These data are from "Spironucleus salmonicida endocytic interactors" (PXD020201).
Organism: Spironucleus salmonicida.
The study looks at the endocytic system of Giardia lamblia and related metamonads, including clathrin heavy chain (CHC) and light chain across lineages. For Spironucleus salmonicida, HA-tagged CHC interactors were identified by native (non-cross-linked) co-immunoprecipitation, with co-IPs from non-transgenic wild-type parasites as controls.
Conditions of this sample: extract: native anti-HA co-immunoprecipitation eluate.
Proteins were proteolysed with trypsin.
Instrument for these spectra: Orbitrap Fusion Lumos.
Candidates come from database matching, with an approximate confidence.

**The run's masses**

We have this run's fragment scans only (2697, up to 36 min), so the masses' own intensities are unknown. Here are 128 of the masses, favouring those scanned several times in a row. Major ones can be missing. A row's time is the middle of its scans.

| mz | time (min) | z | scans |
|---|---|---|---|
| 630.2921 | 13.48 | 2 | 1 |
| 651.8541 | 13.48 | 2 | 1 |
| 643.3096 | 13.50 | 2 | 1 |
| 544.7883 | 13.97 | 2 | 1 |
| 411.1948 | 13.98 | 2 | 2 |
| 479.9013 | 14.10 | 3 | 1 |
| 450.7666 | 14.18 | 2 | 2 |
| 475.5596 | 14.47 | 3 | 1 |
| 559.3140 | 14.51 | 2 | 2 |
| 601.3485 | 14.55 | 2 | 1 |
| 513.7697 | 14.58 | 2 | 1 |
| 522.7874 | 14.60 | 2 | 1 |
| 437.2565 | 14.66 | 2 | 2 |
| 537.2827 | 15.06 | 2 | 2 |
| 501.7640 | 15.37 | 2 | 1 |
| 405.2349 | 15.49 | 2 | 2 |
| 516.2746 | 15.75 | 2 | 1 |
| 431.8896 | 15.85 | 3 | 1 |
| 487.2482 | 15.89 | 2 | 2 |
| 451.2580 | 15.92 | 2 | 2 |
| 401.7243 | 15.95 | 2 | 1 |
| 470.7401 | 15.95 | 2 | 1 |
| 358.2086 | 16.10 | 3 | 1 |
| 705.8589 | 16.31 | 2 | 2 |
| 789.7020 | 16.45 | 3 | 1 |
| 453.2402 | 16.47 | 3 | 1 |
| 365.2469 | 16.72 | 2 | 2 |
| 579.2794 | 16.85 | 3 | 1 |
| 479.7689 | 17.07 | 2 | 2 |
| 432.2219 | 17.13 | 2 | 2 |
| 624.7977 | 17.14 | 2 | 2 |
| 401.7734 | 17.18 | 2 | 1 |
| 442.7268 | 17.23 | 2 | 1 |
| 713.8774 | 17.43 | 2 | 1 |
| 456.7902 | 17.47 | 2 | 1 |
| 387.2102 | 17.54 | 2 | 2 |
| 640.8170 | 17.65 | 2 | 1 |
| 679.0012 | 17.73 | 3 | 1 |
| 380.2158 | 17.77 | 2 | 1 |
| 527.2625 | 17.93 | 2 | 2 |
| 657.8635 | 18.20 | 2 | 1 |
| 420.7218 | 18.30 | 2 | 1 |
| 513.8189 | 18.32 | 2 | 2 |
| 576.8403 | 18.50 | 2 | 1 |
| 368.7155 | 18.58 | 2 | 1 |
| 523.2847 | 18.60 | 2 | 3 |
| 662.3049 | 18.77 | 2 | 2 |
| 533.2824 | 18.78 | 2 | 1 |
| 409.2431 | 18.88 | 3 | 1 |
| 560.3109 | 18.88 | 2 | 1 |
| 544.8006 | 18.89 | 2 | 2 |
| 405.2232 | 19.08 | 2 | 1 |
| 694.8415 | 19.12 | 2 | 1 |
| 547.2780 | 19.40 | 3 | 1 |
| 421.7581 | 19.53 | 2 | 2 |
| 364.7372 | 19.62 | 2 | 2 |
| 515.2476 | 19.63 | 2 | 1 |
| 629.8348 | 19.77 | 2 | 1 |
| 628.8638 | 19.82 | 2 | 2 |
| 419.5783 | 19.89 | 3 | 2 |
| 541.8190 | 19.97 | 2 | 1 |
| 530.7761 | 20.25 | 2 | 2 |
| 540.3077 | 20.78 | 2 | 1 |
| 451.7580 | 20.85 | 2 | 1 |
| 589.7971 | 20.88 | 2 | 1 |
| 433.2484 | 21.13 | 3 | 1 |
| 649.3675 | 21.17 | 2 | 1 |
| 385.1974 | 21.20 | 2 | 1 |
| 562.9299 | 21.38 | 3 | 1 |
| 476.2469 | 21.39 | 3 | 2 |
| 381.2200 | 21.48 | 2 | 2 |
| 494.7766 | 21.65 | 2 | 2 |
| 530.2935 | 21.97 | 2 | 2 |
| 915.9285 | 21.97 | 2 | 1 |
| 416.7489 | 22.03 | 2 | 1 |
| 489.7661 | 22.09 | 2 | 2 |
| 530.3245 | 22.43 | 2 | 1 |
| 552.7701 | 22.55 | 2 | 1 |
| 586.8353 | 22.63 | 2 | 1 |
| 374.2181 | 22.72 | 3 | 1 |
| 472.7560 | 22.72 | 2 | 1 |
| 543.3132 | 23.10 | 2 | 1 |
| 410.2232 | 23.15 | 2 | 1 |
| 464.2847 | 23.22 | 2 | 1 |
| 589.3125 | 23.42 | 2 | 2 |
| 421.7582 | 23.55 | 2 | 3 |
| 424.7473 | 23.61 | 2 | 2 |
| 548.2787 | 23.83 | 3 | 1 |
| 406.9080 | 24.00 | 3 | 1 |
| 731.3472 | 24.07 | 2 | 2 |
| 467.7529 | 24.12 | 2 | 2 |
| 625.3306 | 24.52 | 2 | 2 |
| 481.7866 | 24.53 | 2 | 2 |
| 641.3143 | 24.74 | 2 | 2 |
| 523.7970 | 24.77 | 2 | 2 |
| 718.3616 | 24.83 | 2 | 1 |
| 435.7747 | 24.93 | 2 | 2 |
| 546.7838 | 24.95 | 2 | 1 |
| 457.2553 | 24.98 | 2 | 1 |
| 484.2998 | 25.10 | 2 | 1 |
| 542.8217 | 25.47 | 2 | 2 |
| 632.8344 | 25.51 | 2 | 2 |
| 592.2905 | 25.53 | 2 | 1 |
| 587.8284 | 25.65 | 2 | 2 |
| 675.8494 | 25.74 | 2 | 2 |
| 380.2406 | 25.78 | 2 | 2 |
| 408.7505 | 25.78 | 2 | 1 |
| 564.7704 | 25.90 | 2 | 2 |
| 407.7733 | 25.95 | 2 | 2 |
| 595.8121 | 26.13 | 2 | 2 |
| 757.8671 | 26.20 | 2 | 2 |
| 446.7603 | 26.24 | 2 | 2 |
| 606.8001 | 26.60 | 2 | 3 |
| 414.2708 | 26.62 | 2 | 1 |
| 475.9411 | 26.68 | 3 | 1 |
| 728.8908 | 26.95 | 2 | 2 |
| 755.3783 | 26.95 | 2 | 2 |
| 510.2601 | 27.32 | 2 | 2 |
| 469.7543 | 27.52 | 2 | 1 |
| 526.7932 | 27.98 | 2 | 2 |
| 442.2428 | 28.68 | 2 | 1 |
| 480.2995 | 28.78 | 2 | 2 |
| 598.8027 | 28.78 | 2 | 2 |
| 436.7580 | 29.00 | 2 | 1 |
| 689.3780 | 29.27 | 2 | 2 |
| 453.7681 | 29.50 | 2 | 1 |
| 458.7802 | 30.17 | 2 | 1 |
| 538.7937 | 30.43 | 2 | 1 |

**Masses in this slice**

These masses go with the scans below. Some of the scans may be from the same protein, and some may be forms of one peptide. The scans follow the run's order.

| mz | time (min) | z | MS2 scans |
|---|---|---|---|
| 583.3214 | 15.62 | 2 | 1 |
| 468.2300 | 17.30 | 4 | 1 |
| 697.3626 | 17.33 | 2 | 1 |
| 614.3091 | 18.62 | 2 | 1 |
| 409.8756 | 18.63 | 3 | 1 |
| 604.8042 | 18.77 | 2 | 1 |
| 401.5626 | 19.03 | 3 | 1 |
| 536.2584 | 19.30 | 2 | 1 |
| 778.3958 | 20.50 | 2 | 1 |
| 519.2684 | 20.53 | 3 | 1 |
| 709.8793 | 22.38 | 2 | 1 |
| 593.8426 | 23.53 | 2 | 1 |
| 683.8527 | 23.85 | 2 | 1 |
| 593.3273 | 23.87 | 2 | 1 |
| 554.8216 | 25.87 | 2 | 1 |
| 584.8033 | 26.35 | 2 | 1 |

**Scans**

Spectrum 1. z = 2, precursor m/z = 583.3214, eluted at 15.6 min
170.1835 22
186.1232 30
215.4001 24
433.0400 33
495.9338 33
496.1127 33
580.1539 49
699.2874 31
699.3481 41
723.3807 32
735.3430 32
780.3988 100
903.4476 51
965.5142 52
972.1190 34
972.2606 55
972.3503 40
First choice: SIGKGSYAQVR (probable)
Fragment assignments: 723.3807: y6, 780.3988: y7, 965.5142: y9

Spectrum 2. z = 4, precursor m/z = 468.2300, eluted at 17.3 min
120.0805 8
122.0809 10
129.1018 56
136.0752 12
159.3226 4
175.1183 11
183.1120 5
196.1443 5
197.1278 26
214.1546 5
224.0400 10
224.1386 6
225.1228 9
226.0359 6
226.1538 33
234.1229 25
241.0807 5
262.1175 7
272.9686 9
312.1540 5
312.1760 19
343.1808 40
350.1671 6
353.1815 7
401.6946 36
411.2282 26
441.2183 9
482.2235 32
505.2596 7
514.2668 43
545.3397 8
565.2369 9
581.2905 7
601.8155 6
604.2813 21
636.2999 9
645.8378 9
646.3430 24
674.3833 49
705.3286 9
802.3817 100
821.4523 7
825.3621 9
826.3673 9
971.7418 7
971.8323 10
First choice: QLEEVEDPKPTYEHR (confident)
Fragment assignments: 175.1183: y1, 312.1760: y2, 441.2183: y3, 604.2813: y4, 705.3286: y5, 802.3817: y6, 401.6946: y6^2, 514.2668: y8^2, 343.1808: y8^3, 636.2999: y10^2, 505.2596: y8-18^2, 224.1386: b2-18, 225.1228: b2-17, 353.1815: b3-18, 482.2235: b4-18, 825.3621: b7-18, 214.1546: a2, 226.1538: int. PK, 136.0752: immonium Y, 826.3673: b7-18+i

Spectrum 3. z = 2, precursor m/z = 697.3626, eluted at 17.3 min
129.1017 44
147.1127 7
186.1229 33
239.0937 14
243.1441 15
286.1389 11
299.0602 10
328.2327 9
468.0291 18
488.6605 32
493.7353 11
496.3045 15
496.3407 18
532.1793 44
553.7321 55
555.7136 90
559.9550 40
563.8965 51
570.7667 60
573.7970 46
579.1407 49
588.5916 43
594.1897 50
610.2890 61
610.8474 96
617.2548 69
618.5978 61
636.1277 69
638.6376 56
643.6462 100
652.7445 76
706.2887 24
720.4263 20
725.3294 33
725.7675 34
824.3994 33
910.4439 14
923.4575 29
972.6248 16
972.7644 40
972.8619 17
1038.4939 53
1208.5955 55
First choice: GKGIDVVTSDTSSK (confident)
Fragment assignments: 147.1127: y1, 725.3294: y7, 824.3994: y8, 923.4575: y9, 1038.4939: y10, 1208.5955: y12, 186.1229: b2, 243.1441: b3, 129.1017: y1-18

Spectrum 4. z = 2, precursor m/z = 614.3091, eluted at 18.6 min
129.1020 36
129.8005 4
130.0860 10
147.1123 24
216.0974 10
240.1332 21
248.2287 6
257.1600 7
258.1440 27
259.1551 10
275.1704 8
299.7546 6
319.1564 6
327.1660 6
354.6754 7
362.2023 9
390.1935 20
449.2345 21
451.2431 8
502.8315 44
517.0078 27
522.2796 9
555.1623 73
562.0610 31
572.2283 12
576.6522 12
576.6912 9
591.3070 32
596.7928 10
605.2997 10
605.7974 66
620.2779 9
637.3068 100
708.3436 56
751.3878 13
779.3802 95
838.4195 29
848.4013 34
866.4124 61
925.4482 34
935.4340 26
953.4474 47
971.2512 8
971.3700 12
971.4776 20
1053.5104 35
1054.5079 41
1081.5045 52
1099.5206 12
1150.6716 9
First choice: RFFADAASSQK (confident)
Fragment assignments: 147.1123: y1, 275.1704: y2, 362.2023: y3, 449.2345: y4, 591.3070: y6, 451.2431: b3, 522.2796: b4, 637.3068: b5, 319.1564: b5^2, 708.3436: b6, 354.6754: b6^2, 779.3802: b7, 390.1935: b7^2, 866.4124: b8, 953.4474: b9, 1081.5045: b10, 129.1020: y1-18, 130.0860: y1-17, 257.1600: y2-18, 258.1440: y2-17, 620.2779: b5-17, 848.4013: b8-18, 935.4340: b9-18, 751.3878: a7, 838.4195: a8, 925.4482: a9, 1053.5104: a10, 605.2997: p-18^2, 605.7974: p-17^2, 216.0974: int. SQ, 1054.5079: a10+i

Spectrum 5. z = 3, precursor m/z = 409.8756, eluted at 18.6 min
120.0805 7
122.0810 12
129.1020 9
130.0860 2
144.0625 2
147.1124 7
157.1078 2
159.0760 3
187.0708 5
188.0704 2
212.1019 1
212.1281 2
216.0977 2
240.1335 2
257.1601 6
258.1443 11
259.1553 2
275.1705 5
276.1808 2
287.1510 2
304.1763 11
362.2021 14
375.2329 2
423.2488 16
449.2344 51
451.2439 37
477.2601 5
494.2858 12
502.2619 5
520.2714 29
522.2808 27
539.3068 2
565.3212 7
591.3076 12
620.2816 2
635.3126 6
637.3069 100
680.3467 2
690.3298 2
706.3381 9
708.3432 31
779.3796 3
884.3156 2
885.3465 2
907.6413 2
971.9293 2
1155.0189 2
Same neutral mass as scan 4, in a different charge state and at about the same time. Shared peaks include scan 4's b5, b6, b7, y1, y2, y3, y4 and y6.
First choice: RFFADAASSQK (confident)
Fragment assignments: 147.1124: y1, 275.1705: y2, 362.2021: y3, 449.2344: y4, 520.2714: y5, 591.3076: y6, 706.3381: y7, 304.1763: b2, 451.2439: b3, 522.2808: b4, 637.3069: b5, 708.3432: b6, 779.3796: b7, 129.1020: y1-18, 130.0860: y1-17, 257.1601: y2-18, 258.1443: y2-17, 502.2619: y5-18, 287.1510: b2-17, 620.2816: b5-17, 690.3298: b6-18, 276.1808: a2, 423.2488: a3, 494.2858: a4, 680.3467: a6, 159.0760: int. AS, 187.0708: int. AD, 216.0977: int. SQ, 120.0805: immonium F

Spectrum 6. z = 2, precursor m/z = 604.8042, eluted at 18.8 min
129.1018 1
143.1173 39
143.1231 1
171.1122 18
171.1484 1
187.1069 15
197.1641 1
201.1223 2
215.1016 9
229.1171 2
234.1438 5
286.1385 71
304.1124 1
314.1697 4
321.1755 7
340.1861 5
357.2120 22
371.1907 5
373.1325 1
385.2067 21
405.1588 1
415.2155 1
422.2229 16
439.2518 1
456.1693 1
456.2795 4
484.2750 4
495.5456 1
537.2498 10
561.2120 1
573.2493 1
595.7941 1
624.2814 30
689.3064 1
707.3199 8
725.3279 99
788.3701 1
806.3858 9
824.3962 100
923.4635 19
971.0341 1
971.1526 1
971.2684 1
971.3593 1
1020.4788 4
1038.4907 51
Relative to scan 3, the neutral mass is about 185.12 Da lighter. The peaks in common include scan 3's y7, y8, y9 and y10.
First choice: GIDVVTSDTSSK (confident)
Fragment assignments: 234.1438: y2, 321.1755: y3, 422.2229: y4, 537.2498: y5, 624.2814: y6, 725.3279: y7, 824.3962: y8, 923.4635: y9, 1038.4907: y10, 171.1122: b2, 286.1385: b3, 385.2067: b4, 484.2750: b5, 129.1018: y1-18, 707.3199: y7-18, 806.3858: y8-18, 1020.4788: y10-18, 143.1173: a2, 357.2120: a4, 456.2795: a5, 595.7941: p-18^2, 187.1069: int. DV-28, 201.1223: int. VT, 215.1016: int. DV, 229.1171: int. ID, 304.1124: int. TSD, 314.1697: int. DVV, 405.1588: int. TSDT, 415.2155: int. DVVT

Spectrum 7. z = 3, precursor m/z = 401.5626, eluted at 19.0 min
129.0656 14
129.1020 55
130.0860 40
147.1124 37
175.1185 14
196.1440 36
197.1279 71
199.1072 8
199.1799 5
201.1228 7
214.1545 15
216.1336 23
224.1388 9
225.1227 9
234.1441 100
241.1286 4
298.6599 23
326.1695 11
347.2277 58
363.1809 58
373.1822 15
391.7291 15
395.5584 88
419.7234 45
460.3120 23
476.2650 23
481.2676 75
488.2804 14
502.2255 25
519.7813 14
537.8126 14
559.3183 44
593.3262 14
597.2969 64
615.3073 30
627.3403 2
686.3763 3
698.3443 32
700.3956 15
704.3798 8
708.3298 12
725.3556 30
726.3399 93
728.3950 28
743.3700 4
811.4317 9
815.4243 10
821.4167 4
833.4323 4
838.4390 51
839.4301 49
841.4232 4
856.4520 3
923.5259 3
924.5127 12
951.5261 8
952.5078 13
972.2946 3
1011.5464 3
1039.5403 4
First choice: QITRDELLSK (confident)
Fragment assignments: 147.1124: y1, 234.1441: y2, 347.2277: y3, 460.3120: y4, 704.3798: y6, 481.2676: y8^2, 537.8126: y9^2, 743.3700: b6, 856.4520: b7, 129.1020: y1-18, 130.0860: y1-17, 216.1336: y2-18, 686.3763: y6-18, 224.1388: b2-18, 225.1227: b2-17, 326.1695: b3-17, 597.2969: b5-17, 298.6599: b5-18^2, 725.3556: b6-18, 726.3399: b6-17, 363.1809: b6-18^2, 838.4390: b7-18, 839.4301: b7-17, 419.7234: b7-18^2, 951.5261: b8-18, 952.5078: b8-17, 476.2650: b8-18^2, 1039.5403: b9-17, 519.7813: b9-18^2, 214.1545: a2, 395.5584: p-18^3, 201.1228: int. LS, 373.1822: int. TRD, 502.2255: int. TRDE

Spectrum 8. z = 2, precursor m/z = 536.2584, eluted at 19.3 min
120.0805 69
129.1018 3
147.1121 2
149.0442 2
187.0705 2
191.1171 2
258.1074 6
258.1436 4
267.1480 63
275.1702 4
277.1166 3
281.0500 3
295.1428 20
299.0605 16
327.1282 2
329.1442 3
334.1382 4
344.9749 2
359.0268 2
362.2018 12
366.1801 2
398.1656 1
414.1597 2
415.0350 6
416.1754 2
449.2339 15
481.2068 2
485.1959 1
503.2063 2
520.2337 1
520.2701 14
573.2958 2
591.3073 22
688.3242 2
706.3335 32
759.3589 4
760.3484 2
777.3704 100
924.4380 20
Against scan 4, the neutral mass is about 156.10 Da lighter. The peaks in common include that scan's y1, y2, y3, y4 and y6. Moved by the same mass: scan 4's b3 to 295.1428 (b2 here), b4 to 366.1801 (b3 here), b5 to 481.2068 (b4 here).
First choice: FFADAASSQK (confident)
Fragment assignments: 147.1121: y1, 275.1702: y2, 362.2018: y3, 449.2339: y4, 520.2701: y5, 591.3073: y6, 706.3335: y7, 777.3704: y8, 924.4380: y9, 295.1428: b2, 366.1801: b3, 481.2068: b4, 129.1018: y1-18, 258.1436: y2-17, 573.2958: y6-18, 688.3242: y7-18, 759.3589: y8-18, 760.3484: y8-17, 267.1480: a2, 187.0705: int. AD, 258.1074: int. ADA, 329.1442: int. ADAA, 334.1382: int. FAD, 120.0805: immonium F

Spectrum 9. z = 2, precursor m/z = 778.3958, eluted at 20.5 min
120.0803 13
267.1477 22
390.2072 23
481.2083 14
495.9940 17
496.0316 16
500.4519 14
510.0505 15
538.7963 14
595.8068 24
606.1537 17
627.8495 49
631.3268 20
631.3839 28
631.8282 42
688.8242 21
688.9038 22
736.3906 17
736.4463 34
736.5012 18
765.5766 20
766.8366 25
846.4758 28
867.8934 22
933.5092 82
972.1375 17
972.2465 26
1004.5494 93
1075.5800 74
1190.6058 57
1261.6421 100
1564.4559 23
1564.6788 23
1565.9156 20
Relative to scan 8, the neutral mass is about 484.27 Da heavier. Recurring here: scan 8's b4. Moved by the same mass: that scan's y1 to 631.3839 (y5 here), y3 to 846.4758 (y7 here), y4 to 933.5092 (y8 here), y5 to 1004.5494 (y9 here), y6 to 1075.5800 (y10 here).
First choice: FFADAASSQKITNR (confident)
Fragment assignments: 390.2072: y3, 631.3839: y5, 846.4758: y7, 933.5092: y8, 1004.5494: y9, 1075.5800: y10, 1190.6058: y11, 595.8068: y11^2, 1261.6421: y12, 631.3268: y12^2, 481.2083: b4, 267.1477: a2, 120.0803: immonium F

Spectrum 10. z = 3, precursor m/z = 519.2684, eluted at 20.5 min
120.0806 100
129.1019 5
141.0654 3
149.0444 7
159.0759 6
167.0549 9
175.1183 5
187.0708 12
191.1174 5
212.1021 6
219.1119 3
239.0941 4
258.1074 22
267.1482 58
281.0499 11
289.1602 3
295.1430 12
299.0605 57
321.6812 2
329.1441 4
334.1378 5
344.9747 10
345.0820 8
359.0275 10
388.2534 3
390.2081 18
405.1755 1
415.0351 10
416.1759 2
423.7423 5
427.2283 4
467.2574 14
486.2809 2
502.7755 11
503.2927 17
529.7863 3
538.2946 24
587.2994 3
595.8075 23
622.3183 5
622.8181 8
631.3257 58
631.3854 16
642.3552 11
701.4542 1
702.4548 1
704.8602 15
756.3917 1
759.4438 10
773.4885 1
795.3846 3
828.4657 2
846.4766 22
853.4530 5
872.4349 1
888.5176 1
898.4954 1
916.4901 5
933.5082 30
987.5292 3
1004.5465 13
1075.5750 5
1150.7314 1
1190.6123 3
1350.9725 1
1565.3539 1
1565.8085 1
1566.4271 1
Same neutral mass as scan 9, at another charge and at about the same time. Shared peaks include that scan's y5, y7, y8, y9, y10, y11, y11^2 and y12^2.
First choice: FFADAASSQKITNR (confident)
Fragment assignments: 175.1183: y1, 289.1602: y2, 390.2081: y3, 503.2927: y4, 631.3854: y5, 759.4438: y6, 846.4766: y7, 423.7423: y7^2, 933.5082: y8, 467.2574: y8^2, 1004.5465: y9, 502.7755: y9^2, 1075.5750: y10, 538.2946: y10^2, 1190.6123: y11, 595.8075: y11^2, 631.3257: y12^2, 704.8602: y13^2, 295.1430: b2, 828.4657: y7-18, 916.4901: y8-17, 529.7863: y10-17^2, 587.2994: y11-17^2, 622.3183: y12-18^2, 622.8181: y12-17^2, 267.1482: a2, 141.0654: int. AS-18, 159.0759: int. AS, 187.0708: int. AD, 191.1174: int. FA-28, 219.1119: int. FA, 258.1074: int. ADA, 329.1441: int. ADAA, 334.1378: int. FAD, 405.1755: int. FADA, 120.0806: immonium F

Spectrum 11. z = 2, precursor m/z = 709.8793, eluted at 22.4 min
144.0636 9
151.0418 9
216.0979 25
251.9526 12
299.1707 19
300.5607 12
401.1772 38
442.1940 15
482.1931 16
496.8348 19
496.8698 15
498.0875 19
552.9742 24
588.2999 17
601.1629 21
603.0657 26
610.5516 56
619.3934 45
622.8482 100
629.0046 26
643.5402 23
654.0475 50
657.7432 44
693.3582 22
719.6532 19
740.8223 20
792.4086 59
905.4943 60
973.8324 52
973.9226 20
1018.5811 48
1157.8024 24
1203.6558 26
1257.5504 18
First choice: SQNALILQETSSK (probable)
Fragment assignments: 792.4086: y7, 905.4943: y8, 1018.5811: y9, 1203.6558: y11, 216.0979: b2, 401.1772: b4, 299.1707: int. NAL

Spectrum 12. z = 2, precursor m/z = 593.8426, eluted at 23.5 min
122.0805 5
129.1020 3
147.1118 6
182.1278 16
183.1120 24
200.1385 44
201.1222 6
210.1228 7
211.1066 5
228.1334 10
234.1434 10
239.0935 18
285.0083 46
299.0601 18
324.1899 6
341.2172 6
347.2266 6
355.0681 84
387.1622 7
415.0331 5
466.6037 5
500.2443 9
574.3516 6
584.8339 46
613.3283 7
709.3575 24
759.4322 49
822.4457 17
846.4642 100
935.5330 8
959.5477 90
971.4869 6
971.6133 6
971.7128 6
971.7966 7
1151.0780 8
First choice: QVLSGQNLLSK (confident)
Fragment assignments: 147.1118: y1, 234.1434: y2, 347.2266: y3, 574.3516: y5, 759.4322: y7, 846.4642: y8, 959.5477: y9, 228.1334: b2, 341.2172: b3, 613.3283: b6, 129.1020: y1-18, 210.1228: b2-18, 211.1066: b2-17, 324.1899: b3-17, 709.3575: b7-18, 822.4457: b8-18, 935.5330: b9-18, 200.1385: a2, 584.8339: p-18^2, 183.1120: int. LS-18, 201.1222: int. LS, 387.1622: int. SGQN

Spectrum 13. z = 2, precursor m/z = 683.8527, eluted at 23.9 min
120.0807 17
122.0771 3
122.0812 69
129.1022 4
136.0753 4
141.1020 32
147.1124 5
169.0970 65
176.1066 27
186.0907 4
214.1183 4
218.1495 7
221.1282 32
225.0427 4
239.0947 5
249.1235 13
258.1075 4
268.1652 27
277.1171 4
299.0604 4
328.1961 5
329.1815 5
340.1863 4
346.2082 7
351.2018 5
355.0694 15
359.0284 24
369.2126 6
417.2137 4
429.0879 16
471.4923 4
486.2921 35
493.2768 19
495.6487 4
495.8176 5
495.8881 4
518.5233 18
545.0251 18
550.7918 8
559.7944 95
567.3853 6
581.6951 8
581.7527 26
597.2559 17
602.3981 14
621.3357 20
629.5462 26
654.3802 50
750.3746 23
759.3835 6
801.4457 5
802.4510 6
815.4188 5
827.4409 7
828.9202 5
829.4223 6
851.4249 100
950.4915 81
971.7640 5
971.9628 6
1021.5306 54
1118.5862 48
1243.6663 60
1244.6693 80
First choice: FTPAVTEQFQAK (confident)
Fragment assignments: 147.1124: y1, 218.1495: y2, 346.2082: y3, 493.2768: y4, 621.3357: y5, 750.3746: y6, 851.4249: y7, 950.4915: y8, 1021.5306: y9, 1118.5862: y10, 559.7944: y10^2, 249.1235: b2, 417.2137: b4, 129.1022: y1-18, 328.1961: y3-18, 329.1815: y3-17, 550.7918: y10-18^2, 221.1282: a2, 141.1020: int. PA-28, 169.0970: int. PA, 258.1075: int. EQ, 268.1652: int. PAV, 369.2126: int. TPAV, 120.0807: immonium F

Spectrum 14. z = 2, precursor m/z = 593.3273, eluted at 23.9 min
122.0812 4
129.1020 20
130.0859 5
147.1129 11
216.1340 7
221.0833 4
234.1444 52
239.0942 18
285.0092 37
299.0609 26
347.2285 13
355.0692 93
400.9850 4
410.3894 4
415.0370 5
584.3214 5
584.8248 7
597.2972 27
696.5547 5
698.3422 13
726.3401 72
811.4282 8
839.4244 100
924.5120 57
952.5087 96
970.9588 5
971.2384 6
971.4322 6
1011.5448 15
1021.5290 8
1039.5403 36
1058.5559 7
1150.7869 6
Against scan 7, this peptide measures about 17.03 Da lighter. Recurring here: that scan's y1, y2 and y3. Shifted by that mass: scan 7's b6 to 726.3401, b7 to 839.4244.
First choice: [Gln->pyro-Glu]-QITRDELLSK (confident)
Fragment assignments: 147.1129: y1, 234.1444: y2, 347.2285: y3, 597.2972: b5, 726.3401: b6, 839.4244: b7, 952.5087: b8, 1039.5403: b9, 129.1020: y1-18, 130.0859: y1-17, 216.1340: y2-18, 1021.5290: b9-18, 698.3422: a6, 811.4282: a7, 924.5120: a8, 1011.5448: a9, 584.3214: p-18^2, 584.8248: p-18^2+i

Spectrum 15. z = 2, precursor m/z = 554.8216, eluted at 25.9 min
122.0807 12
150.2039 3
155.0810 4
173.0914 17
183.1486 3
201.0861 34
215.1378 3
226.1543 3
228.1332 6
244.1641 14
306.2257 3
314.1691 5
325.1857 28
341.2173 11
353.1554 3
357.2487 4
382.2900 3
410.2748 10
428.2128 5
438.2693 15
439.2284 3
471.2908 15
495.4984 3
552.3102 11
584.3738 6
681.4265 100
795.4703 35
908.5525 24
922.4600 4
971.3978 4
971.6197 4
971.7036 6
First choice: AELNPINLPK (confident)
Fragment assignments: 244.1641: y2, 357.2487: y3, 471.2908: y4, 584.3738: y5, 681.4265: y6, 341.2173: y6^2, 795.4703: y7, 908.5525: y8, 201.0861: b2, 314.1691: b3, 428.2128: b4, 226.1543: y2-18, 173.0914: a2, 228.1332: int. LN, 325.1857: int. LNP, 438.2693: int. LNPI, 439.2284: int. NPIN

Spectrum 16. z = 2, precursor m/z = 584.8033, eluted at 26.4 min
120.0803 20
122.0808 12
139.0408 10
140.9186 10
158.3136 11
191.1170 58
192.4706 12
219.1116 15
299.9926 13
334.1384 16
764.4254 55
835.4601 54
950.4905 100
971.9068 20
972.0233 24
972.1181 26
First choice: AFDAGAQFTLK (probable)
Fragment assignments: 764.4254: y7, 835.4601: y8, 950.4905: y9, 219.1116: b2, 334.1384: b3, 191.1170: a2, 120.0803: immonium F

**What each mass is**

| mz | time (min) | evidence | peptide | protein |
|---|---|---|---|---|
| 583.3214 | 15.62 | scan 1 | SIGKGSYAQVR | Kinase, CAMKK (V6LS16) |
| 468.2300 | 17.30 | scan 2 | QLEEVEDPKPTYEHR | Kinase, CAMKK (V6LS16) |
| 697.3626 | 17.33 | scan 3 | GKGIDVVTSDTSSK | Hsp88-like protein (V6LTM7) |
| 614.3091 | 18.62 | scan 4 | RFFADAASSQK | Hsp88-like protein (V6LTM7) |
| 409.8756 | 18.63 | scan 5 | RFFADAASSQK | Hsp88-like protein (V6LTM7) |
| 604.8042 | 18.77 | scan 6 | GIDVVTSDTSSK | Hsp88-like protein (V6LTM7) |
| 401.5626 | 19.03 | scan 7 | QITRDELLSK | Hsp88-like protein (V6LTM7) |
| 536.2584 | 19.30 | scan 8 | FFADAASSQK | Hsp88-like protein (V6LTM7) |
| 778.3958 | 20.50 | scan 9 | FFADAASSQKITNR | Hsp88-like protein (V6LTM7) |
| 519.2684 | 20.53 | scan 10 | FFADAASSQKITNR | Hsp88-like protein (V6LTM7) |
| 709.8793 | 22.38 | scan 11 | SQNALILQETSSK | Kinase, CAMKK (V6LS16) |
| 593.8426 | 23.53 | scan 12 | QVLSGQNLLSK | Kinase, CAMKK (V6LS16) |
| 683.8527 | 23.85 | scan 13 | FTPAVTEQFQAK | Kinase, CAMKK (V6LS16) |
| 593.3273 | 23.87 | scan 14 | [Gln->pyro-Glu]-QITRDELLSK | Hsp88-like protein (V6LTM7) |
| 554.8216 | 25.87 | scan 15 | AELNPINLPK | Kinase, CAMKK (V6LS16) |
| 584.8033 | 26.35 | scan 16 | AFDAGAQFTLK | Hsp88-like protein (V6LTM7) |

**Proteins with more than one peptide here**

- Scans 1, 2, 11, 12, 13 and 15: 6 peptides of Kinase, CAMKK (SS50377_12438, V6LS16). These scans cover residues 39-49, 590-599, 642-653, 674-688, 723-733 and 773-785 of its 838 residues.
- Scans 3, 4, 5, 6, 7, 8, 9, 10, 14 and 16: 7 peptides of Hsp88-like protein (SS50377_12298, V6LTM7). These scans cover residues 20-33, 46-60, 83-93 and 259-268 of its 852 residues.